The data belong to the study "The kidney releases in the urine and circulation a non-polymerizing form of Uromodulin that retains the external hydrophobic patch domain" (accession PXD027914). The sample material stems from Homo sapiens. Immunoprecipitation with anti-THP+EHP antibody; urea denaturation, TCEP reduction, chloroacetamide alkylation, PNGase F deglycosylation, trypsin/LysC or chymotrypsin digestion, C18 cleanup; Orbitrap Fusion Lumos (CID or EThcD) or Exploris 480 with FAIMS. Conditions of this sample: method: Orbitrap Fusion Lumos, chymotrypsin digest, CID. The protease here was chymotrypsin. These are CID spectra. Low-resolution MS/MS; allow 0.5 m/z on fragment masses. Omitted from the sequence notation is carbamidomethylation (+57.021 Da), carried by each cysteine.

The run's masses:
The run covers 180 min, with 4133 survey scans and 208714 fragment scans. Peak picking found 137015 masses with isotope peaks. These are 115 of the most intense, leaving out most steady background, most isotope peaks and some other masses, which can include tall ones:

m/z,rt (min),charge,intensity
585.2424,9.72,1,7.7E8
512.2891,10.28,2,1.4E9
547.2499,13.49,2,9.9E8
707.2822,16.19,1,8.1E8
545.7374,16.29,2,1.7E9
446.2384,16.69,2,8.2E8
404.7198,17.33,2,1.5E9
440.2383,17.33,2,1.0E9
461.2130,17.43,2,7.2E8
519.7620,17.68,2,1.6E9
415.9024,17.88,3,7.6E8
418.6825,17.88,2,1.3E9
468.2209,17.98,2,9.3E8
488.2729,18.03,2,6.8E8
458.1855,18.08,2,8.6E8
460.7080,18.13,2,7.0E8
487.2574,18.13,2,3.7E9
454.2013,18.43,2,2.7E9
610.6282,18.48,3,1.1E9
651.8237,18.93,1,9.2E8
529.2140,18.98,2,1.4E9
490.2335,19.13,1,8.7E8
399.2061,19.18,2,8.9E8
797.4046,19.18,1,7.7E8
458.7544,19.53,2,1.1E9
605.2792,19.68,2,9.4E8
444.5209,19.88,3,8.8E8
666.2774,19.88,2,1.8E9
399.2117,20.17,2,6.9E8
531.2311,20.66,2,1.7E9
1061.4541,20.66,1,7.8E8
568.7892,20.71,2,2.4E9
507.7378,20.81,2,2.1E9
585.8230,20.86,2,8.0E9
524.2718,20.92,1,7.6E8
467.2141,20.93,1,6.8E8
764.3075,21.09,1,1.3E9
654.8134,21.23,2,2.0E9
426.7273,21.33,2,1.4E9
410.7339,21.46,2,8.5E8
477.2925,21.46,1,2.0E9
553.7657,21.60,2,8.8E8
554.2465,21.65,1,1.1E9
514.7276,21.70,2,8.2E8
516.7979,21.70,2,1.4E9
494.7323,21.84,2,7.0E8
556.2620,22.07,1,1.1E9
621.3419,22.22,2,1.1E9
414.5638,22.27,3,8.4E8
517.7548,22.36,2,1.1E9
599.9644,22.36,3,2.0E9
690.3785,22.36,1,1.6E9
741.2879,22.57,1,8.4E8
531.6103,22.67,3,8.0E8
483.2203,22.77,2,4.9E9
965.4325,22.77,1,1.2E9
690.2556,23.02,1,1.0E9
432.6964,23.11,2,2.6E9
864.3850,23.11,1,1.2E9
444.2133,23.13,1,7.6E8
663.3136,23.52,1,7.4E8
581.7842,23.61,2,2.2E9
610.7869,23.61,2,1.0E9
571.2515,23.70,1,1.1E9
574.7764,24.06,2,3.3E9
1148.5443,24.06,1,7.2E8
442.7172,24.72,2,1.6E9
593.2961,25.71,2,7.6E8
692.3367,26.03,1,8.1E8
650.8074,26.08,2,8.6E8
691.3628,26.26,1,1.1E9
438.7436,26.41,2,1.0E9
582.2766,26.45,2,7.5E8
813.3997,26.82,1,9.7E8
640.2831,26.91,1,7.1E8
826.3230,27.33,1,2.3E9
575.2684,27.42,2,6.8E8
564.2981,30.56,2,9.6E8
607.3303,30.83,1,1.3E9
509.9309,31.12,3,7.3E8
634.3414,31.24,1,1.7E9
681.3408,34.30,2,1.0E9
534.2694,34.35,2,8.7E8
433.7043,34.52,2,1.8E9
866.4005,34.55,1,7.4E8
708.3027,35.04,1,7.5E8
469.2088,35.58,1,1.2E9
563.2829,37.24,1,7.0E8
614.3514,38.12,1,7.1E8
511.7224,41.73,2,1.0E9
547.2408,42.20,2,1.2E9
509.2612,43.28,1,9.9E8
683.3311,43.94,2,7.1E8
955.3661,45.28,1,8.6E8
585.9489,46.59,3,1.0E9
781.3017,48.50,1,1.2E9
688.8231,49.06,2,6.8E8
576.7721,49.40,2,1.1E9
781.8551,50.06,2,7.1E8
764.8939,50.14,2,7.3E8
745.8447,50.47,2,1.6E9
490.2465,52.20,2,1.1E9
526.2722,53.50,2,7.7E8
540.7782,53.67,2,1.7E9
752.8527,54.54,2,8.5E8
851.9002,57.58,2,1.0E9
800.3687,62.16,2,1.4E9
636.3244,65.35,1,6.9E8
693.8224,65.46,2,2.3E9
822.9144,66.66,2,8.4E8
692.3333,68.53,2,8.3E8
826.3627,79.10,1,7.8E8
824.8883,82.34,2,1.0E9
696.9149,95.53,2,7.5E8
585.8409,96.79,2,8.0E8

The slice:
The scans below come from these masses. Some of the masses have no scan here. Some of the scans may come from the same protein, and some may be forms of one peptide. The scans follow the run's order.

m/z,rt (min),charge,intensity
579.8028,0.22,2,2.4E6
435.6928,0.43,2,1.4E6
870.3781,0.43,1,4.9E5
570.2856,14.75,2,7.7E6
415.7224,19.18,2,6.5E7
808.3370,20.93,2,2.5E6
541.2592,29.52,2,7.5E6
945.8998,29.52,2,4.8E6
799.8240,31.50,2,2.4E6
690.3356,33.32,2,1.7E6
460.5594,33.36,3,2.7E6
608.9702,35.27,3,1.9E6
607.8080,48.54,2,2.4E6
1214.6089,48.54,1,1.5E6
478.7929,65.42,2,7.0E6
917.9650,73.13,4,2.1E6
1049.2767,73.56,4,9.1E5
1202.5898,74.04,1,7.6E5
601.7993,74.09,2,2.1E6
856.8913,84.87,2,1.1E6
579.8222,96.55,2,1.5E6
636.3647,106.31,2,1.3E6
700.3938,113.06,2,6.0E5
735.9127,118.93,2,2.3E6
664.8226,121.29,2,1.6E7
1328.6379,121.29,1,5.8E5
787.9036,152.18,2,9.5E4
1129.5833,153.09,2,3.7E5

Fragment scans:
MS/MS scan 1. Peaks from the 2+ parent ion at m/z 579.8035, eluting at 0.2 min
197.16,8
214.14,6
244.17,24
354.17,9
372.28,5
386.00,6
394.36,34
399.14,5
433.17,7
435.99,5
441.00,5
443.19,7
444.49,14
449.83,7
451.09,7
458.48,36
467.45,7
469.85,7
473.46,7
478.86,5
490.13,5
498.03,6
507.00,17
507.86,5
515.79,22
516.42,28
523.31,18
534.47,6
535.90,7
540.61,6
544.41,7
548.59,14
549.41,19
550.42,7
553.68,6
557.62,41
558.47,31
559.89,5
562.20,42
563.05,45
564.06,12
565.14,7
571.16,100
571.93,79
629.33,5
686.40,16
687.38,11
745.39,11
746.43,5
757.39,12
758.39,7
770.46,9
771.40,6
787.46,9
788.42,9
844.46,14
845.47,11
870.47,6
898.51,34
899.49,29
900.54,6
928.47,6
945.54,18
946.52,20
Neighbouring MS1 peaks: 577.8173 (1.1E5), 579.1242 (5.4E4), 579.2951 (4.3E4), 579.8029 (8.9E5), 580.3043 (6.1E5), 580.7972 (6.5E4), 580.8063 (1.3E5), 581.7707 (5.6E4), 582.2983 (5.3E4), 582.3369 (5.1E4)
Ranked matches:
* GRTSAGTRQPQ - confident, 99%
From: Vitronectin (VTN, P04004)
Assignments: 197.16 b2-17; 214.14 b2; 244.17 y2; 354.17 y3-18; 372.28 y3; 394.36 b8^2; 458.48 b9^2; 507.00 b10^2; 571.16 p-18^2; 629.33 y5; 686.40 y6; 757.39 y7; 758.39 y7 13C; 770.46 b8-17; 787.46 b8; 844.46 y8; 898.51 b9-17; 928.47 y9-17; 945.54 y9

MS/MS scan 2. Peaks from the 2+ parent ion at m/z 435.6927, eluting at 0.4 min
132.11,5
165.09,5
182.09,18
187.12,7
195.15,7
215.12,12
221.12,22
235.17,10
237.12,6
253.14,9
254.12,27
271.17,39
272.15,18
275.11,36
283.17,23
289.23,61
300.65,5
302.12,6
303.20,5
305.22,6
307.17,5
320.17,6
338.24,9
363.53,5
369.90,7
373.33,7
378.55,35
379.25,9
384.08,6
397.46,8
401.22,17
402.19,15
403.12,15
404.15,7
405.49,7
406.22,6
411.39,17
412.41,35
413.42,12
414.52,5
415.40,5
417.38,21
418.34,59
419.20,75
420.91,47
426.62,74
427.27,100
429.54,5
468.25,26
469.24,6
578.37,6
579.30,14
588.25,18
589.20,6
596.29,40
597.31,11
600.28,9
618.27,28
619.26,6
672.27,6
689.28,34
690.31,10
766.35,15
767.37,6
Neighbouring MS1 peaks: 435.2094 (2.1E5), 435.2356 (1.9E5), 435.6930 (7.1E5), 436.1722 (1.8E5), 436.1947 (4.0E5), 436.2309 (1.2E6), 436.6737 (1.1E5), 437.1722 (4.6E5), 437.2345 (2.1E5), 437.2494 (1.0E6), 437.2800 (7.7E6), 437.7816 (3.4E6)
Ranked matches:
* NCQGKTY - confident, 99%
From: Vitronectin (VTN, P04004)
Assignments: 165.09 y1-17; 182.09 y1; 275.11 b2; 283.17 y2; 378.55 y6^2; 403.12 b3; 426.62 p-18^2; 468.25 y4; 469.24 y4 13C; 578.37 y5-18; 579.30 y5-17; 588.25 b5; 589.20 b5 13C; 596.29 y5; 597.31 y5 13C; 672.27 b6-17; 689.28 b6; 690.31 b6 13C

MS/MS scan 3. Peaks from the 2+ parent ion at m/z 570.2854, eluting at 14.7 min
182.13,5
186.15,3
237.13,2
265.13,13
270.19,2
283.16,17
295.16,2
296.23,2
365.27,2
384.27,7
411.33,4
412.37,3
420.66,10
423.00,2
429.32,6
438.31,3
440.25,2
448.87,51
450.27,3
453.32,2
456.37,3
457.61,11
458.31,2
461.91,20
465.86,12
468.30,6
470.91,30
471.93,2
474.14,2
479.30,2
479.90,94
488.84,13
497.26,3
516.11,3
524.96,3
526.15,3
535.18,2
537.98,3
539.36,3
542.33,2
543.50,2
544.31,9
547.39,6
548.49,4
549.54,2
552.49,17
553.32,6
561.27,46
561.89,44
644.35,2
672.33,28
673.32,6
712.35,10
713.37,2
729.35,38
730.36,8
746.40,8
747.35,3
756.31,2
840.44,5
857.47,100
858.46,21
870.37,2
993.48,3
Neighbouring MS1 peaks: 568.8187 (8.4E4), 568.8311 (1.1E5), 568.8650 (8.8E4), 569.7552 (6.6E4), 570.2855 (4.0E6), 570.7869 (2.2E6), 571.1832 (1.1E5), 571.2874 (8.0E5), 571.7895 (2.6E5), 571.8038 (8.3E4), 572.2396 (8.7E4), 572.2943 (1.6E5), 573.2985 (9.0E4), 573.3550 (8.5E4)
Relative to scan 2, the neutral mass is about 269.19 Da heavier. The peaks in common include that scan's y1, y2 and y4. Shifted by that mass: that scan's b2 to 544.31 (b4 here), b3 to 672.33 (b5 here), b5 to 857.47 (b7 here).
Ranked matches:
* RINCQGKTY - confident, 99%
From: Vitronectin (VTN, P04004)
Assignments: 182.13 y1; 265.13 y2-18; 283.16 y2; 384.27 b3; 411.33 y3; 450.27 y4-18; 468.30 y4; 479.90 b8^2; 544.31 b4; 561.27 p-18^2; 672.33 b5; 673.32 b5 13C; 712.35 b6-17; 713.37 b6-17 13C; 729.35 b6; 730.36 b6 13C; 840.44 b7-17; 857.47 b7; 858.46 b7 13C

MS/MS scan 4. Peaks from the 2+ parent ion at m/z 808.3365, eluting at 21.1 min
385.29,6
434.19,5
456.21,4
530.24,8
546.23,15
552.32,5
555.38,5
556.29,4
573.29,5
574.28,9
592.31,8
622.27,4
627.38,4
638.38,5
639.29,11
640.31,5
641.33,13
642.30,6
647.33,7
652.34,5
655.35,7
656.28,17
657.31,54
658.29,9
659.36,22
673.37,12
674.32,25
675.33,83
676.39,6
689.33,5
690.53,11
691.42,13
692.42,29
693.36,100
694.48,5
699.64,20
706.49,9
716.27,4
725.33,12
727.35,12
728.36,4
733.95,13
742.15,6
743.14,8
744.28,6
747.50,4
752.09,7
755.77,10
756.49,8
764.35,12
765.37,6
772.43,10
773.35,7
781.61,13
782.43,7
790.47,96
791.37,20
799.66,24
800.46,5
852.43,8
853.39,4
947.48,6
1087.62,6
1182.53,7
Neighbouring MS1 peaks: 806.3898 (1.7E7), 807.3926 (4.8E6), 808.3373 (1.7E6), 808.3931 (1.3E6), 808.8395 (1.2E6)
Ranked matches:
* QHQPSQEECEGSSL - probable, 90%
From: Vitronectin (VTN, P04004)
Assignments: 652.34 y6; 689.33 b6-17; 706.49 b6; 799.66 p-18^2; 947.48 b8-17

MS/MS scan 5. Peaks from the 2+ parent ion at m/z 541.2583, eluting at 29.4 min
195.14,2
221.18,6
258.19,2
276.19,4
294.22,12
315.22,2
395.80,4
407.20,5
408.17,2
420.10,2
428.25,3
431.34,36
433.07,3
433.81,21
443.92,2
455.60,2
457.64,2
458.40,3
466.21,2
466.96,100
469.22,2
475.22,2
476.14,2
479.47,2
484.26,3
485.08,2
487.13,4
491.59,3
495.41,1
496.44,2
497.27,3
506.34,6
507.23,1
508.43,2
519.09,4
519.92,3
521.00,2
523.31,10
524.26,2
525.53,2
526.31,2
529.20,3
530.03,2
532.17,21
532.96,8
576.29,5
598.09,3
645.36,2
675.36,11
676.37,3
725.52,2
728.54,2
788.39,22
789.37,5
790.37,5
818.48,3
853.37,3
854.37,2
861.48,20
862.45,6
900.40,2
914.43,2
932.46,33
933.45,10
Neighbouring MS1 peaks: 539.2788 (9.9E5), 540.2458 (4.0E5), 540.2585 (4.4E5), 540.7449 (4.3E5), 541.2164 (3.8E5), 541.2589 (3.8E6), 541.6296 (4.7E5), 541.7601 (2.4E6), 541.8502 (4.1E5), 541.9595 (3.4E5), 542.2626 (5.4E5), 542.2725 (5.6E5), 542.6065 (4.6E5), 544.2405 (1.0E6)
Ranked matches:
* HGVPGQVDAAM - confident, 99%
From: Vitronectin (VTN, P04004)
Assignments: 195.14 b2; 221.18 y2; 276.19 b3-18; 294.22 b3; 407.20 y4; 408.17 y4 13C; 431.34 b9^2; 466.96 b10^2; 506.34 y5; 507.23 y5 13C; 532.17 p-18^2; 576.29 b6; 675.36 b7; 676.37 b7 13C; 788.39 y8; 789.37 y8 13C; 790.37 b8; 861.48 b9; 862.45 b9 13C; 932.46 b10; 933.45 b10 13C

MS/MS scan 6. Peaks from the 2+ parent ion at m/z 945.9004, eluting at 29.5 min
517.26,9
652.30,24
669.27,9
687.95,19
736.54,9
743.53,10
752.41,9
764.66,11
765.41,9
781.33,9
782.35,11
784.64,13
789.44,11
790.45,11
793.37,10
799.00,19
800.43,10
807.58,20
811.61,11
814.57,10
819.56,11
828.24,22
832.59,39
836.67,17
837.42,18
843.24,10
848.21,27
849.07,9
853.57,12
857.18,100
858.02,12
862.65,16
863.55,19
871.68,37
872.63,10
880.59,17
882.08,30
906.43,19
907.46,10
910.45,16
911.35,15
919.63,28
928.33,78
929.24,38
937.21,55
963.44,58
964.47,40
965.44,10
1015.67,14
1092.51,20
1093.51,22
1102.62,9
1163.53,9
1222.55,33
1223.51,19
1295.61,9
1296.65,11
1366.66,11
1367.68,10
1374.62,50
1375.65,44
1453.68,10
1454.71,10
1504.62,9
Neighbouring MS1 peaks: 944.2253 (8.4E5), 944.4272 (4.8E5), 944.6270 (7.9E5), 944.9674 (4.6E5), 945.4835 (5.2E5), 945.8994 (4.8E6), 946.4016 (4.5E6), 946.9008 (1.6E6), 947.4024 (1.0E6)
Ranked matches:
* QFQHQPSQEECEGSSL - confident, 99%
From: Vitronectin (VTN, P04004)
Assignments: 652.30 y6 or b5-17; 669.27 b5; 781.33 y7; 853.57 b7; 882.08 y15^2; 910.45 y8; 937.21 p-18^2; 963.44 b8-18; 964.47 b8-18 13C; 1092.51 b9-18; 1093.51 b9-17; 1222.55 y11; 1223.51 y11 13C

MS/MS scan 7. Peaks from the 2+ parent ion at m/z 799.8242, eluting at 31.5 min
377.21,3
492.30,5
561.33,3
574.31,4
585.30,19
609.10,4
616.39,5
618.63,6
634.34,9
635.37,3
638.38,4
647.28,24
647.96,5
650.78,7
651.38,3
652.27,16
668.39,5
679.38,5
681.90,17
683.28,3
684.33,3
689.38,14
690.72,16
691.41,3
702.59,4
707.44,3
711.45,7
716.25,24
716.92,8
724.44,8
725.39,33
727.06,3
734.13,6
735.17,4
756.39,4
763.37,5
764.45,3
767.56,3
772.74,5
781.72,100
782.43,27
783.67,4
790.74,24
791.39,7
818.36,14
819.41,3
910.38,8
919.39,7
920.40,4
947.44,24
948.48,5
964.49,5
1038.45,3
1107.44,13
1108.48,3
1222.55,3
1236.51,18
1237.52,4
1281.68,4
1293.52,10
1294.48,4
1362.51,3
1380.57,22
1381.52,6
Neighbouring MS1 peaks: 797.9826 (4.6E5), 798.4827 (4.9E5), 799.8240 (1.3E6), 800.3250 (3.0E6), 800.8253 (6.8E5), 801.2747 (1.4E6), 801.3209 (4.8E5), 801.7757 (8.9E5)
Against scan 6, this peptide measures about 292.15 Da lighter. The peaks in common include scan 6's y8 and y11. Shifted by that mass: scan 6's b5 to 377.21 (b3 here), b7 to 561.33 (b5 here).
Ranked matches:
* [Gln->pyro-Glu]-QHQPSQEECEGSSL - confident, 99%
From: Vitronectin (VTN, P04004)
Assignments: 377.21 b3; 492.30 y5; 561.33 b5; 634.34 y6-18; 635.37 y6-18 13C; 647.28 b11^2; 652.27 y6; 681.90 b12-18^2; 689.38 b6; 690.72 b12^2; 725.39 b13-18^2; 763.37 y7-18; 790.74 p-18^2; 818.36 b7; 819.41 b7 13C; 910.38 y8; 919.39 a8; 947.44 b8; 948.48 b8 13C; 1038.45 y9; 1107.44 b9; 1222.55 y11; 1236.51 b10; 1237.52 b10 13C; 1293.52 b11; 1294.48 b11 13C; 1362.51 b12-18; 1380.57 b12; 1381.52 b12 13C

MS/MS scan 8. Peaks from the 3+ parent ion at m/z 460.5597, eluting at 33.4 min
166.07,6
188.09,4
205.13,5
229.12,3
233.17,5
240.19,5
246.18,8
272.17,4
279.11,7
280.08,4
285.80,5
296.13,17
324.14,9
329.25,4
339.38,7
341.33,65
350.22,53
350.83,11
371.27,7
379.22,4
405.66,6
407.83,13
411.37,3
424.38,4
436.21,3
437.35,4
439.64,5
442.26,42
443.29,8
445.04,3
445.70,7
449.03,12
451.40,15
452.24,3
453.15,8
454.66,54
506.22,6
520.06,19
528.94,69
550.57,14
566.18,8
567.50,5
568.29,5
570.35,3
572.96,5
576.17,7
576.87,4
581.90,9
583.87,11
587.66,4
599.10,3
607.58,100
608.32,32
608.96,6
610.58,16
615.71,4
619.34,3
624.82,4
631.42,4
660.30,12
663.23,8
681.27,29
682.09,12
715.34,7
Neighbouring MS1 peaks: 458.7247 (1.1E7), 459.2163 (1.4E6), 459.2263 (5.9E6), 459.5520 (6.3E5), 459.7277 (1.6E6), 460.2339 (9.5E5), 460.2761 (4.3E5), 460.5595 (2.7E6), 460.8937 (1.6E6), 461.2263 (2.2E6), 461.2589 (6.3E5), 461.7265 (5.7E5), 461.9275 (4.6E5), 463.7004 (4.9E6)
Ranked matches:
* CYELDEKAVRP - confident, 99%
From: Vitronectin (VTN, P04004)
Assignments: 272.17 y2; 285.80 y5^2; 296.13 a2; 324.14 b2; 341.33 b5^2; 350.22 y6^2; 371.27 y3; 407.83 y7^2; 442.26 y4; 443.29 y4 13C; 453.15 b3; 454.66 p-18^3; 528.94 y9^2; 566.18 b4; 570.35 y5; 610.58 y10^2; 663.23 b5-18; 681.27 b5; 682.09 b5 13C

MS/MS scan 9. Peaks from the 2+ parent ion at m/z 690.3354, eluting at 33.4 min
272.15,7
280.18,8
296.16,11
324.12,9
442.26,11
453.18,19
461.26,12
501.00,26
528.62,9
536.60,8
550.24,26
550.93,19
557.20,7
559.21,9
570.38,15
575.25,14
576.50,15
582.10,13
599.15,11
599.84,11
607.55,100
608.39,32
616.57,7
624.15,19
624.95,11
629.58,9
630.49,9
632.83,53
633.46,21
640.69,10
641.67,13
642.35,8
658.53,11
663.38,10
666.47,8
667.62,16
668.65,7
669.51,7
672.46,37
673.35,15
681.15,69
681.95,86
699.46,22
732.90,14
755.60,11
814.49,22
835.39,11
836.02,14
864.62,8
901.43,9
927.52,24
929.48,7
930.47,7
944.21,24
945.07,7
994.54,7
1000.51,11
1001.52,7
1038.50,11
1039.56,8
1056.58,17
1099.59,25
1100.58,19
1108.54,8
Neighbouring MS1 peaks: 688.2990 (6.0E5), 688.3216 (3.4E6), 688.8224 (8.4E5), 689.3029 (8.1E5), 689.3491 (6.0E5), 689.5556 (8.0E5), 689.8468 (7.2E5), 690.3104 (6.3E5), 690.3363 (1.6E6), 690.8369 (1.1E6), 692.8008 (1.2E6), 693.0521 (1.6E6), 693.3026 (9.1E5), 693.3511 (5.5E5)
Same neutral mass as scan 8, at another charge and at about the same time. Recurring here: scan 8's b2, b3, y2, y4 and y5.
Ranked matches:
* CYELDEKAVRP - confident, 99%
From: Vitronectin (VTN, P04004)
Assignments: 272.15 y2; 296.16 a2; 324.12 b2; 442.26 y4; 453.18 b3; 570.38 y5; 632.83 b10^2; 699.46 y6; 814.49 y7; 927.52 y8; 1056.58 y9; 1108.54 b9

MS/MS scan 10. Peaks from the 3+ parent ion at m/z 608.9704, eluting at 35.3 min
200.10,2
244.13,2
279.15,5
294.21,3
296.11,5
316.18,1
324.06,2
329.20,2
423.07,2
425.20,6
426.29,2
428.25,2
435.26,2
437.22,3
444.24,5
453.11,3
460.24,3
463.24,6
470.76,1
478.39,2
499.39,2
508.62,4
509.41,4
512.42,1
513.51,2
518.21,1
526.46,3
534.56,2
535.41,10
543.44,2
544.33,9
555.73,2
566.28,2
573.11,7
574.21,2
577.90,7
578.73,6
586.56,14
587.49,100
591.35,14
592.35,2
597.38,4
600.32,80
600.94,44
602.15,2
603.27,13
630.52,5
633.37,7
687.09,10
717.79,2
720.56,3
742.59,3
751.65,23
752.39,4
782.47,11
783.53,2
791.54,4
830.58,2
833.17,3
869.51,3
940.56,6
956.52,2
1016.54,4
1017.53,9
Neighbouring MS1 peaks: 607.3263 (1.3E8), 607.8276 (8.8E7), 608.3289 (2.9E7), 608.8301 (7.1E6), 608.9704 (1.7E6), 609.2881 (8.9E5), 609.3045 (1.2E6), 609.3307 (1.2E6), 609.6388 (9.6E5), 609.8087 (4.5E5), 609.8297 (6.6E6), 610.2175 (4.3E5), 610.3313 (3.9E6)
Relative to scan 8, this peptide measures about 445.23 Da heavier. The peaks in common include that scan's b3. Moved by the same mass, divided by the ion's charge: that scan's y6^2 to 573.11 (y10^2 here), y7^2 to 630.52 (y11^2 here), y9^2 to 751.65 (y13^2 here), y10^2 to 833.17 (y14^2 here).
Ranked matches:
* CYELDEKAVRPGYPK - confident, 99%
From: Vitronectin (VTN, P04004)
Assignments: 244.13 y2; 296.11 a2; 425.20 a3; 444.24 y8^2; 453.11 b3; 544.33 y5-17; 573.11 y10^2; 603.27 p-18^3; 630.52 y11^2; 687.09 y12^2; 751.65 y13^2; 782.47 b13-18^2; 791.54 b13^2; 833.17 y14^2

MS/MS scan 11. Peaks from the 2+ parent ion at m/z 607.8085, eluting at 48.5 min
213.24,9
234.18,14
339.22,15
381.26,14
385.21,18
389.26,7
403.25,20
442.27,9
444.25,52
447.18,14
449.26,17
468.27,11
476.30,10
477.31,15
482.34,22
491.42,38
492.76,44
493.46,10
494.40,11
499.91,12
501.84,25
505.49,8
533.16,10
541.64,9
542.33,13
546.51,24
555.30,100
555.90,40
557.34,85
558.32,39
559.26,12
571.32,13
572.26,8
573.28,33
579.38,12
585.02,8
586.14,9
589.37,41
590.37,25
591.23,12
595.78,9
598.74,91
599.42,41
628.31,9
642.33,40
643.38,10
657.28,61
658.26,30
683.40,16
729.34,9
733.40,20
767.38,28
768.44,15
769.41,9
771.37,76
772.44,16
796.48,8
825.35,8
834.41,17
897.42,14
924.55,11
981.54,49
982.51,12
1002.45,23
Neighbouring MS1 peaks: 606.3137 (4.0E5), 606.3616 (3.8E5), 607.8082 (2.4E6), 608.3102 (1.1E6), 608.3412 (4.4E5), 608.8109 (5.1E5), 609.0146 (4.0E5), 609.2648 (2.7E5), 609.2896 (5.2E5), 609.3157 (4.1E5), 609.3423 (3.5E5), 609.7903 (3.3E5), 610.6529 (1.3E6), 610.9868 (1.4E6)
Ranked matches:
* LVPATCEPIQS - confident, 99%
From: Vitronectin (VTN, P04004)
Assignments: 213.24 b2; 234.18 y2; 381.26 b4; 444.25 y4; 482.34 b5; 573.28 y5; 598.74 p-18^2; 642.33 b6; 643.38 b6 13C; 733.40 y6; 771.37 b7; 772.44 b7 13C; 834.41 y7; 981.54 b9; 982.51 b9 13C; 1002.45 y9

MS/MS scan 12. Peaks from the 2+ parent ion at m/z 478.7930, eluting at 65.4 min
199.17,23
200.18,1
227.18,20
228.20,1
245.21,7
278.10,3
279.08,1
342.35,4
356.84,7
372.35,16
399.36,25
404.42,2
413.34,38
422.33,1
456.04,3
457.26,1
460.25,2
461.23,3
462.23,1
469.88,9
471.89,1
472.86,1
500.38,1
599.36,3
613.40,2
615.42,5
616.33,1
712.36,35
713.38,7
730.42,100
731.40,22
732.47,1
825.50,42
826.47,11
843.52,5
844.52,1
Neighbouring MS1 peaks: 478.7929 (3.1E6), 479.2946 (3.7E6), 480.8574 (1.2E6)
Ranked matches:
* IIDDRVIL - confident, 99%
From: Lambda-crystallin homolog (CRYL1, Q9Y2S2)
Assignments: 199.17 a2; 227.18 b2; 245.21 y2; 342.35 b3; 413.34 b7^2 or y7-18^2; 469.88 p-18^2; 613.40 b5; 615.42 y5; 616.33 y5 13C; 712.36 b6; 730.42 y6; 731.40 y6 13C; 825.50 b7; 843.52 y7; 844.52 y7 13C

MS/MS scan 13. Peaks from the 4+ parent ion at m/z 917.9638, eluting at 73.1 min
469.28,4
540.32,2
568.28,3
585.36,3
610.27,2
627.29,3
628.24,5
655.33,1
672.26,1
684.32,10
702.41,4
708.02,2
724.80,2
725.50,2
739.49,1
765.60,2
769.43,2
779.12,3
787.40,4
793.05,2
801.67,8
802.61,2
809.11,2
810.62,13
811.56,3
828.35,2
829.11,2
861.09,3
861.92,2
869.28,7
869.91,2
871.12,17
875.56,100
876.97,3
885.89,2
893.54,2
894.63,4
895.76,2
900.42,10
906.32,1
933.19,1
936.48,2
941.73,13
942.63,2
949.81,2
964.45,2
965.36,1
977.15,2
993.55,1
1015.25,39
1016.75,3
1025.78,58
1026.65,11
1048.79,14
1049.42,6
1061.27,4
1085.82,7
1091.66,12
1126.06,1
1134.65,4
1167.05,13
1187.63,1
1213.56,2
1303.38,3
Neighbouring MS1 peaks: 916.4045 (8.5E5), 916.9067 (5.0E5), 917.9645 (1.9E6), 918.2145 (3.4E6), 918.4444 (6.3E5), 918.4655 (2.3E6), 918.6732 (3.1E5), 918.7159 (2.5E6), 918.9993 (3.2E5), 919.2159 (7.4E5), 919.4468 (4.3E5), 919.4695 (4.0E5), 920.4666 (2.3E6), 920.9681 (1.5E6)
Ranked matches:
* GNPEQTPVLKPEEEAPAPEVGASKPEGIDSRPETL - confident, 99%
From: Vitronectin (VTN, P04004)
Assignments: 610.27 b6-17; 627.29 b6; 684.32 y6-18 or y20^3; 702.41 y6; 779.12 y15^2; 801.67 b15-18^2; 810.62 b15^2; 894.63 b17^2; 941.73 y18^2; 1015.25 y29^3; 1025.78 y20^2; 1048.79 y30^3 or b20-17^2; 1061.27 y21^2; 1091.66 y31^3; 1167.05 y33^3; 1213.56 y11; 1303.38 y25^2

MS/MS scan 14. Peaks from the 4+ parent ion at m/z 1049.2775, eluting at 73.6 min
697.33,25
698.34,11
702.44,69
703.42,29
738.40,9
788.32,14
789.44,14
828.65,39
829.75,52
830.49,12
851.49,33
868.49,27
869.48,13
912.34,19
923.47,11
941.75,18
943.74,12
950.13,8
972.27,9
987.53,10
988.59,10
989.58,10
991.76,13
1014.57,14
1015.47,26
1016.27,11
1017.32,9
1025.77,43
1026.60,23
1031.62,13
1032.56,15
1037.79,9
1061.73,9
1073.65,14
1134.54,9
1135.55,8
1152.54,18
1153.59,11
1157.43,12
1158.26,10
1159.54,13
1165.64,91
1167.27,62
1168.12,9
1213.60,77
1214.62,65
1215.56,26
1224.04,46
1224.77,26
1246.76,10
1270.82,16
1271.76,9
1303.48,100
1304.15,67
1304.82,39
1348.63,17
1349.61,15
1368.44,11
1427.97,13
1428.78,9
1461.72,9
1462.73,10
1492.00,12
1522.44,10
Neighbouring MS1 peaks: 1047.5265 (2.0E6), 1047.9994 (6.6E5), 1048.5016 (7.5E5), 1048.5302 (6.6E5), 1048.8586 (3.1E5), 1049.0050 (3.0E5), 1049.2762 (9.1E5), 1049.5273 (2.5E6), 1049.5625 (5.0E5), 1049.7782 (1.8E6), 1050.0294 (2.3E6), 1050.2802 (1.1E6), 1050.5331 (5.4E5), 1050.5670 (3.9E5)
Against scan 13, the neutral mass is about 525.25 Da heavier. Recurring here: that scan's y6, y11, y20^2 and y25^2. Shifted by that mass: that scan's b6 to 1152.54 (b11 here).
Ranked matches:
* [Gln->pyro-Glu]-QAQSKGNPEQTPVLKPEEEAPAPEVGASKPEGIDSRPETL - probable, 90%
From: Vitronectin (VTN, P04004)
Assignments: 697.33 b7; 698.34 b7 13C; 702.44 y6; 703.42 y6 13C; 828.65 y16^2; 923.47 b9; 987.53 y9; 1025.77 y20^2; 1037.79 b19^2; 1134.54 b11-18 or y32^3; 1152.54 b11; 1153.59 b11 13C; 1213.60 y11; 1214.62 y11 13C; 1224.04 y35^3; 1303.48 y25^2; 1348.63 b13; 1349.61 b13 13C; 1428.78 y13; 1461.72 b14; 1462.73 b14 13C

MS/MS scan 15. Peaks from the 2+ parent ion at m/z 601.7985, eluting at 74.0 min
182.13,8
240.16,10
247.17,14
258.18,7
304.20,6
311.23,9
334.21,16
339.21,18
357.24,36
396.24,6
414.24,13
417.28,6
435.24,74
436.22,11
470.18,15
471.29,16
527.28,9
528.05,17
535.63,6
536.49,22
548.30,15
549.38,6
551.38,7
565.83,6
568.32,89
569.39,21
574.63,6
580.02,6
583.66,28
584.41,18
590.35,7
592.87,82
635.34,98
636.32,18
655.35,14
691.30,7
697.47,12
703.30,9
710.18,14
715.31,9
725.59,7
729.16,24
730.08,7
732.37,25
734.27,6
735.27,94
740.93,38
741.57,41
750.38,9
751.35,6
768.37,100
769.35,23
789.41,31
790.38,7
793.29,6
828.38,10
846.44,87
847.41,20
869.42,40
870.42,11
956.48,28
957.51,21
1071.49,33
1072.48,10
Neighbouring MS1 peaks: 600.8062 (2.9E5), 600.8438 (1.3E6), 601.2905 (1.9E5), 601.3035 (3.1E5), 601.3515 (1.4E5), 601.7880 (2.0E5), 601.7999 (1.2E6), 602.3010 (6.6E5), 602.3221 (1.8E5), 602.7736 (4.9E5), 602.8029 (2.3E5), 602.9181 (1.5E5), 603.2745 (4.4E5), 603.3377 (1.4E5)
Ranked matches:
* EQVGGPSLTSDL - confident, 99%
From: Vitronectin (VTN, P04004)
Assignments: 240.16 b2-18; 247.17 y2; 258.18 b2; 334.21 y3; 339.21 b3-18; 357.24 b3; 396.24 b4-18; 414.24 b4; 417.28 y4-18; 435.24 y4; 436.22 y4 13C; 471.29 b5; 548.30 y5; 549.38 y5 13C; 551.38 b6-17; 568.32 b6; 569.39 b6 13C; 592.87 p-18^2; 635.34 y6; 636.32 y6 13C; 655.35 b7; 732.37 y7; 750.38 b8-18; 768.37 b8; 769.35 b8 13C; 789.41 y8; 790.38 y8 13C; 828.38 y9-18; 846.44 y9; 847.41 y9 13C; 869.42 b9; 870.42 b9 13C; 956.48 b10; 957.51 b10 13C; 1071.49 b11; 1072.48 b11 13C

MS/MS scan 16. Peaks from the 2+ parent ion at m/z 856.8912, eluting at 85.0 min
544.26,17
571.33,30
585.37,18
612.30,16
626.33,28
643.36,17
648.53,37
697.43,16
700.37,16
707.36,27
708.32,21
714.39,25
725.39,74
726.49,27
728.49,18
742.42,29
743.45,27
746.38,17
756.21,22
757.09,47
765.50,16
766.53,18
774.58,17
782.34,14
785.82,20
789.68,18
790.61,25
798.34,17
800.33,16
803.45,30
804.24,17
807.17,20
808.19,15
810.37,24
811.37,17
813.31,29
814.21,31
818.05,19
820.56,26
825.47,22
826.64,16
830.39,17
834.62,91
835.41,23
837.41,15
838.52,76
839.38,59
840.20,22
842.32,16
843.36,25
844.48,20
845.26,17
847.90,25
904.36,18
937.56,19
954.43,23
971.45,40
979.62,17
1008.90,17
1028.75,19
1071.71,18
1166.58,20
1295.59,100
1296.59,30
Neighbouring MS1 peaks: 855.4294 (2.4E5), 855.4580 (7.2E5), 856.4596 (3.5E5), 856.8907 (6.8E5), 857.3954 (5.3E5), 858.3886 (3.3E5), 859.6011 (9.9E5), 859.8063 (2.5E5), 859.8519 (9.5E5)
Ranked matches:
* ISGCPNIQEAVEGAMH - confident, 99%
From: Lambda-crystallin homolog (CRYL1, Q9Y2S2)
Assignments: 544.26 y5; 612.30 b6-17; 643.36 y6; 648.53 y12^2; 714.39 y7; 725.39 b7-17; 726.49 b7-17 13C; 728.49 y13^2; 742.42 b7; 757.09 y14^2; 800.33 y15^2; 843.36 y8; 847.90 p-18^2; 954.43 y9-17; 971.45 y9; 1295.59 y12; 1296.59 y12 13C

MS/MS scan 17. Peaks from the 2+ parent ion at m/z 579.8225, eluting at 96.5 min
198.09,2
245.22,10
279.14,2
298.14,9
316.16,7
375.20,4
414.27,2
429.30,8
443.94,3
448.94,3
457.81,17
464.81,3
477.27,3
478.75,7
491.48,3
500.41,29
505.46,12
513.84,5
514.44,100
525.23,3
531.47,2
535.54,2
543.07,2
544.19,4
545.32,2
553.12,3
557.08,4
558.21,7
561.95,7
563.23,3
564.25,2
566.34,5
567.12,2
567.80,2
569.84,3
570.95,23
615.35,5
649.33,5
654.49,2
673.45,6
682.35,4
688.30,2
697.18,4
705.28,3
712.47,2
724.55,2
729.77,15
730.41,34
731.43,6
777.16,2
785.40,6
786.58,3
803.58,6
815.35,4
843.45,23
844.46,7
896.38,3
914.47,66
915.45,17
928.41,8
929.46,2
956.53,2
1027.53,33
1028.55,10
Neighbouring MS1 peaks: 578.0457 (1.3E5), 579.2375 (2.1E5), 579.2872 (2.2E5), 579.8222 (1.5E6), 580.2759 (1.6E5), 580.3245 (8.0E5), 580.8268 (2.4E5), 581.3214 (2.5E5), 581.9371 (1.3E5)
Compared with scan 12, the neutral mass is about 202.06 Da heavier. Recurring here: scan 12's y2, y5, y6 and y7. Moved by the same mass: that scan's b2 to 429.30 (b4 here), b3 to 544.19 (b5 here), b5 to 815.35 (b7 here), b6 to 914.47 (b8 here), b7 to 1027.53 (b9 here).
Ranked matches:
* DSIIDDRVIL - confident, 99%
From: Lambda-crystallin homolog (CRYL1, Q9Y2S2)
Assignments: 245.22 y2; 298.14 b3-18; 316.16 b3; 429.30 b4; 457.81 b8^2; 500.41 y4; 505.46 b9-18^2; 514.44 b9^2; 544.19 b5; 545.32 b5 13C; 570.95 p-18^2; 615.35 y5; 730.41 y6; 731.43 y6 13C; 815.35 b7; 843.45 y7; 844.46 y7 13C; 896.38 b8-18; 914.47 b8; 915.45 b8 13C; 956.53 y8; 1027.53 b9; 1028.55 b9 13C

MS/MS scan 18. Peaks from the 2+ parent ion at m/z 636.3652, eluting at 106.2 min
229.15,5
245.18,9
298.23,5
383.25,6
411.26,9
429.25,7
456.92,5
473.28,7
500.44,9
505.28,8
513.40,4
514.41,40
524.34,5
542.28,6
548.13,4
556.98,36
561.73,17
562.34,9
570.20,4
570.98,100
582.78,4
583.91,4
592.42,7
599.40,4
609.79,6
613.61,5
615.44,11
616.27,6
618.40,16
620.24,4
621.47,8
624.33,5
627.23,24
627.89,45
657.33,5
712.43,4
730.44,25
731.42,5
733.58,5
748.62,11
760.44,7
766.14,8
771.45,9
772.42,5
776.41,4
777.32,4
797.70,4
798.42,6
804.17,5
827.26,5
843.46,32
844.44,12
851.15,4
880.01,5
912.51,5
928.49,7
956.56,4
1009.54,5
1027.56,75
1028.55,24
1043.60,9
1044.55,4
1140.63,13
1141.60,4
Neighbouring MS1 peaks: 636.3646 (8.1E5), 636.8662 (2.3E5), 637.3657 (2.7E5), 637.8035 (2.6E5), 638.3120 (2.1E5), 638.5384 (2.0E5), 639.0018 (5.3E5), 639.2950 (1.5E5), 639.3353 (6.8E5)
Against scan 17, this peptide measures about 113.09 Da heavier. Shared peaks include scan 17's y2, y4, y5, y6, y7 and y8. Moved by the same mass: that scan's b3 to 429.25 (b4 here), b4 to 542.28 (b5 here), b5 to 657.33 (b6 here), b7 to 928.49 (b8 here), b8 to 1027.56 (b9 here).
Ranked matches:
* LDSIIDDRVIL - confident, 99%
From: Lambda-crystallin homolog (CRYL1, Q9Y2S2)
Assignments: 229.15 b2; 245.18 y2; 298.23 b3-18; 411.26 b4-18; 429.25 b4; 500.44 y4; 514.41 b9^2; 524.34 b5-18; 542.28 b5; 570.98 b10^2 or y10-18^2; 615.44 y5; 616.27 y5 13C; 627.23 p-18^2; 657.33 b6; 712.43 y6-18; 730.44 y6; 731.42 y6 13C; 772.42 b7; 843.46 y7; 844.44 y7 13C; 928.49 b8; 956.56 y8; 1009.54 b9-18; 1027.56 b9; 1028.55 b9 13C; 1043.60 y9; 1044.55 y9 13C; 1140.63 b10

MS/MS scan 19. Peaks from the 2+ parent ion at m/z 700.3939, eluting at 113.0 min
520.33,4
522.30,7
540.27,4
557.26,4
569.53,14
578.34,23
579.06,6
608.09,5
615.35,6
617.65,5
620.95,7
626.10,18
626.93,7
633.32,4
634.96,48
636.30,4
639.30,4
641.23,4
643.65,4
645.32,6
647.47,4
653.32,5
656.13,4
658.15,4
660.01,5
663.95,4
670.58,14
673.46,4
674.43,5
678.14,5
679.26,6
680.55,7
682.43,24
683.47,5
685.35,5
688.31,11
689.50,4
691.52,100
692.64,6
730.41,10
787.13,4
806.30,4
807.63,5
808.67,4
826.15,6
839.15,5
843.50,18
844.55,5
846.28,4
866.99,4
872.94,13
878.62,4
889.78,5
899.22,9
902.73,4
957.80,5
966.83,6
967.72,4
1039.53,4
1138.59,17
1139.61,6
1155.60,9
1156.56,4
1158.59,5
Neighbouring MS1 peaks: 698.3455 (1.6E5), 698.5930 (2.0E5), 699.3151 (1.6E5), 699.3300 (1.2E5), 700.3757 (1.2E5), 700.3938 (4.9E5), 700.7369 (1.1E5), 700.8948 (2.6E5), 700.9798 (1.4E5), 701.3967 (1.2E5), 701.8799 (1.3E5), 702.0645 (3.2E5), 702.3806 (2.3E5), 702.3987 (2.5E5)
Against scan 18, the neutral mass is about 128.06 Da heavier. Shared peaks include that scan's y5, y6 and y7. Moved by the same mass, divided by the ion's charge: that scan's b4 to 557.26 (b5 here), b5 to 670.58 (b6 here), b9 to 1155.60 (b10 here), b9^2 to 578.34 (b10^2 here).
Ranked matches:
* QLDSIIDDRVIL - confident, 99%
From: Lambda-crystallin homolog (CRYL1, Q9Y2S2)
Assignments: 540.27 b5-17; 557.26 b5; 578.34 b10^2; 615.35 y5; 634.96 b11^2; 653.32 b6-17; 670.58 b6; 691.52 p-18^2; 730.41 y6; 843.50 y7; 844.55 y7 13C; 1039.53 b9-17; 1138.59 b10-17; 1139.61 b10-17 13C; 1155.60 b10; 1156.56 b10 13C; 1158.59 y10

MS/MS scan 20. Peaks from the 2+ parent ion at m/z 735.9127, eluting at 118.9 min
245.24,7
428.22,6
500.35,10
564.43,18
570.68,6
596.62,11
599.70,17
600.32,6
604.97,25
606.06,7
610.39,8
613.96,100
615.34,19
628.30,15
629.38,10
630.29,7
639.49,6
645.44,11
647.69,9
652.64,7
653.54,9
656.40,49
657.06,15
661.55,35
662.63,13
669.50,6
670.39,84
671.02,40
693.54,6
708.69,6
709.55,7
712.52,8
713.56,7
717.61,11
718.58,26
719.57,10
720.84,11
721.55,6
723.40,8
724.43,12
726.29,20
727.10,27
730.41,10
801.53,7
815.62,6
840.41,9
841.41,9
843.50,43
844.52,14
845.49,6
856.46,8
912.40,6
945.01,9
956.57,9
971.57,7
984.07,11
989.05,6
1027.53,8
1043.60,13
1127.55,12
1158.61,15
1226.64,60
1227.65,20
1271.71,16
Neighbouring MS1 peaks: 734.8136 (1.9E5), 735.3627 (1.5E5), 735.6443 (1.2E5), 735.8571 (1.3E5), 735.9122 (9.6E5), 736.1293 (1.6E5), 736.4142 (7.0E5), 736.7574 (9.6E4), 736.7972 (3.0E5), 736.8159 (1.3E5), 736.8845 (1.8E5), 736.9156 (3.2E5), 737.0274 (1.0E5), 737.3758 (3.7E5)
Compared with scan 19, this peptide measures about 71.04 Da heavier. Recurring here: scan 19's y5, y6, y7 and y10. Shifted by that mass, divided by the ion's charge: that scan's b5 to 628.30 (b6 here), b10 to 1226.64 (b11 here), b10^2 to 613.96 (b11^2 here), b11^2 to 670.39 (b12^2 here).
Ranked matches:
* AQLDSIIDDRVIL - confident, 99%
From: Lambda-crystallin homolog (CRYL1, Q9Y2S2)
Assignments: 245.24 y2; 428.22 b4; 500.35 y4; 564.43 b10^2; 600.32 a6; 610.39 b6-18; 613.96 b11^2; 615.34 y5; 628.30 b6; 661.55 b12-18^2; 670.39 b12^2; 712.52 y6-18; 723.40 b7-18; 724.43 b7-17; 727.10 p-18^2; 730.41 y6; 843.50 y7; 844.52 y7 13C; 856.46 b8; 956.57 y8; 971.57 b9; 1043.60 y9; 1127.55 b10; 1158.61 y10; 1226.64 b11; 1227.65 b11 13C; 1271.71 y11

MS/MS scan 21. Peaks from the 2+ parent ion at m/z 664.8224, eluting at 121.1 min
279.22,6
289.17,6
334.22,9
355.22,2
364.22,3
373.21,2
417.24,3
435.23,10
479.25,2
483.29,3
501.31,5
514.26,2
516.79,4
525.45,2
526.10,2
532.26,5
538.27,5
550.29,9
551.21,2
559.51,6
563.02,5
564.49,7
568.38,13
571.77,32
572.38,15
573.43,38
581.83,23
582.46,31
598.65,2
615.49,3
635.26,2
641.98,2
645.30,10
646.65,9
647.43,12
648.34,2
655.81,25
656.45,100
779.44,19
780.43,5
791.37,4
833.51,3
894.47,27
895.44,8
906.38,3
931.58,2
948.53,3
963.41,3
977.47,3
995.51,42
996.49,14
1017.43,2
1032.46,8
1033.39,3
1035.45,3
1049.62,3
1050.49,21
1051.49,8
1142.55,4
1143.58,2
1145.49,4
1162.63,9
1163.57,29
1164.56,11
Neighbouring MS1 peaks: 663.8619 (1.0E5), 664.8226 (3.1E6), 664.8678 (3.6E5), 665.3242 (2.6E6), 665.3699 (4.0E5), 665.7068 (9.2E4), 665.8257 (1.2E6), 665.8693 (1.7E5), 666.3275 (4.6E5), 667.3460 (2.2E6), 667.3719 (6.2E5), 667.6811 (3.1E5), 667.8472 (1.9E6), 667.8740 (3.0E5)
Ranked matches:
* DAFTDLKN[Deamidated]GSLF - confident, 99%
From: Vitronectin (VTN, P04004)
Assignments: 279.22 y2; 334.22 b3; 417.24 b4-18; 435.23 b4; 532.26 b5-18; 538.27 y5; 550.29 b5; 551.21 b5 13C; 571.77 y10^2; 573.43 b11-18^2; 582.46 b11^2; 645.30 b6-18; 655.81 p-18^2; 779.44 y7; 780.43 y7 13C; 791.37 b7; 894.47 y8; 895.44 y8 13C; 906.38 b8; 963.41 b9; 977.47 y9-18; 995.51 y9; 996.49 y9 13C; 1032.46 b10-18; 1050.49 b10; 1051.49 b10 13C; 1142.55 y10; 1143.58 y10 13C; 1145.49 b11-18; 1163.57 b11; 1164.56 b11 13C

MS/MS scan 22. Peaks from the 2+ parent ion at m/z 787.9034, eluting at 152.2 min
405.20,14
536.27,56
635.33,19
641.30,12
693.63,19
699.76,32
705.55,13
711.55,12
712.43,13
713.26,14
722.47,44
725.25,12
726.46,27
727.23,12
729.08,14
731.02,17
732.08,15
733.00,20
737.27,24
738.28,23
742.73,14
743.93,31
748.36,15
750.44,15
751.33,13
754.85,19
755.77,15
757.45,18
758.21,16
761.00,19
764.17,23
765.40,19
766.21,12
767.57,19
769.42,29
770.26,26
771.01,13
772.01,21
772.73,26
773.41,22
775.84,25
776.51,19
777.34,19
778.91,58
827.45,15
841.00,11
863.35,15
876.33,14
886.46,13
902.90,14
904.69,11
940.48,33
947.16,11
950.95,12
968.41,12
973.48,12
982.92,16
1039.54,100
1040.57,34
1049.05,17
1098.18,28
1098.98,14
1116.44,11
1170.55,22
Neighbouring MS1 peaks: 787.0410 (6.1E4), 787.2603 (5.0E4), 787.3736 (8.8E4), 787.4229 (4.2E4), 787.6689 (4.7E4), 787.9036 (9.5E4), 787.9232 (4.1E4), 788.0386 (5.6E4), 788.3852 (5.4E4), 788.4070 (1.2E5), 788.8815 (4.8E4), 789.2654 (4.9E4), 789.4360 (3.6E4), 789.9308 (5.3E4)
Ranked matches:
* IVSPSDLDLVMSEGL - probable, 90%
From: Lambda-crystallin homolog (CRYL1, Q9Y2S2)
Assignments: 405.20 y4; 536.27 y5; 635.33 y6; 712.43 b7; 748.36 y7; 778.91 p-18^2; 827.45 b8; 863.35 y8; 940.48 b9; 1039.54 b10; 1040.57 b10 13C; 1170.55 b11

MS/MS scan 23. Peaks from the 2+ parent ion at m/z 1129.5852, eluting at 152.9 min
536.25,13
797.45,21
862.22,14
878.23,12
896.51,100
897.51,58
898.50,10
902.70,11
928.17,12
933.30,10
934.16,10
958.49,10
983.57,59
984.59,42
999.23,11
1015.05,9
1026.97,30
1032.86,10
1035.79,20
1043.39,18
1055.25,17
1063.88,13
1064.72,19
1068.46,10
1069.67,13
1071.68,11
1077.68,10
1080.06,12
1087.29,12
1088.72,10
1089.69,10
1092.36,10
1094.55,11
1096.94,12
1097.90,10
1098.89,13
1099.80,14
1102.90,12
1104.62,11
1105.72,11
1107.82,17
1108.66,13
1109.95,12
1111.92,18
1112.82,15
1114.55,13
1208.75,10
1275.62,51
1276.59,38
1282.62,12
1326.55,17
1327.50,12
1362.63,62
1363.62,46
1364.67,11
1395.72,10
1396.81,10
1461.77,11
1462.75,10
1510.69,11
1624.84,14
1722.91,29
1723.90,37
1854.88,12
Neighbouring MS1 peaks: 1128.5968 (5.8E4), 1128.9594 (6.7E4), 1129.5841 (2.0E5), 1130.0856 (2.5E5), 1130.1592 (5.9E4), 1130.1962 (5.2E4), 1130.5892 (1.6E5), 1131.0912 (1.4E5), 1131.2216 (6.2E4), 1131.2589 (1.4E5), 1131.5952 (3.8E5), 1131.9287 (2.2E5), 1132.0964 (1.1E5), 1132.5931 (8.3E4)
Against scan 22, this peptide measures about 683.36 Da heavier. Shared peaks include scan 22's y5. Moved by the same mass: that scan's b7 to 1395.72 (b13 here), b8 to 1510.69 (b14 here), b10 to 1722.91 (b16 here).
Ranked matches:
* RLVEEGIVSPSDLDLVMSEGL - probable, 90%
From: Lambda-crystallin homolog (CRYL1, Q9Y2S2)
Assignments: 536.25 y5; 797.45 b7; 896.51 b8; 897.51 b8 13C; 958.49 y9-18; 983.57 b9; 984.59 b9 13C; 1275.62 y12; 1276.59 y12 13C; 1282.62 b12; 1362.63 y13; 1363.62 y13 13C; 1395.72 b13; 1396.81 b13 13C; 1461.77 y14; 1462.75 y14 13C; 1510.69 b14; 1722.91 b16; 1723.90 b16 13C

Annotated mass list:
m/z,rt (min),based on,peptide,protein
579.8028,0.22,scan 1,GRTSAGTRQPQ,VTN
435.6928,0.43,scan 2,NCQGKTY,VTN
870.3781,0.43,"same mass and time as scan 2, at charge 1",NCQGKTY,VTN
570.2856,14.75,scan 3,RINCQGKTY,VTN
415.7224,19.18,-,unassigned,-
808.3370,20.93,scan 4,QHQPSQEECEGSSL,VTN
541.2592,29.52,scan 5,HGVPGQVDAAM,VTN
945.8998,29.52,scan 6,QFQHQPSQEECEGSSL,VTN
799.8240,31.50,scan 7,[Gln->pyro-Glu]-QHQPSQEECEGSSL,VTN
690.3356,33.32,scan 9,CYELDEKAVRP,VTN
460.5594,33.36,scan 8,CYELDEKAVRP,VTN
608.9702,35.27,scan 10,CYELDEKAVRPGYPK,VTN
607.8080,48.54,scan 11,LVPATCEPIQS,VTN
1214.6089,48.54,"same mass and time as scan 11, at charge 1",LVPATCEPIQS,VTN
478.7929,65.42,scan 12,IIDDRVIL,CRYL1
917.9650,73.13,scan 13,GNPEQTPVLKPEEEAPAPEVGASKPEGIDSRPETL,VTN
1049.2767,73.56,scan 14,[Gln->pyro-Glu]-QAQSKGNPEQTPVLKPEEEAPAPEVGASKPEGIDSRPETL,VTN
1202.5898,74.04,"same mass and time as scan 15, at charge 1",EQVGGPSLTSDL,VTN
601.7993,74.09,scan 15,EQVGGPSLTSDL,VTN
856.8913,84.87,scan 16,ISGCPNIQEAVEGAMH,CRYL1
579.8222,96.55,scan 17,DSIIDDRVIL,CRYL1
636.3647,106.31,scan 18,LDSIIDDRVIL,CRYL1
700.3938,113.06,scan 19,QLDSIIDDRVIL,CRYL1
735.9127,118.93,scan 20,AQLDSIIDDRVIL,CRYL1
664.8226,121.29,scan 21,DAFTDLKN[Deamidated]GSLF,VTN
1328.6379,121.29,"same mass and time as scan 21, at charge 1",DAFTDLKN[Deamidated]GSLF,VTN
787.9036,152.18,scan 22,IVSPSDLDLVMSEGL,CRYL1
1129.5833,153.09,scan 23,RLVEEGIVSPSDLDLVMSEGL,CRYL1

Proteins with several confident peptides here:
- Scans 1, 2, 3, 4, 5, 6, 7, 8, 9, 10, 11, 13, 14, 15 and 21: 13 peptides of Vitronectin (VTN, P04004). These scans cover residues 91-142, 162-173, 180-194, 212-220, 283-298, 323-333, 340-350 and 425-435 of its 478 residues.
- Scans 12, 16, 17, 18, 19, 20, 22 and 23: 8 peptides of Lambda-crystallin homolog (CRYL1, Q9Y2S2). These scans cover residues 75-90, 107-119 and 208-228 of its 319 residues.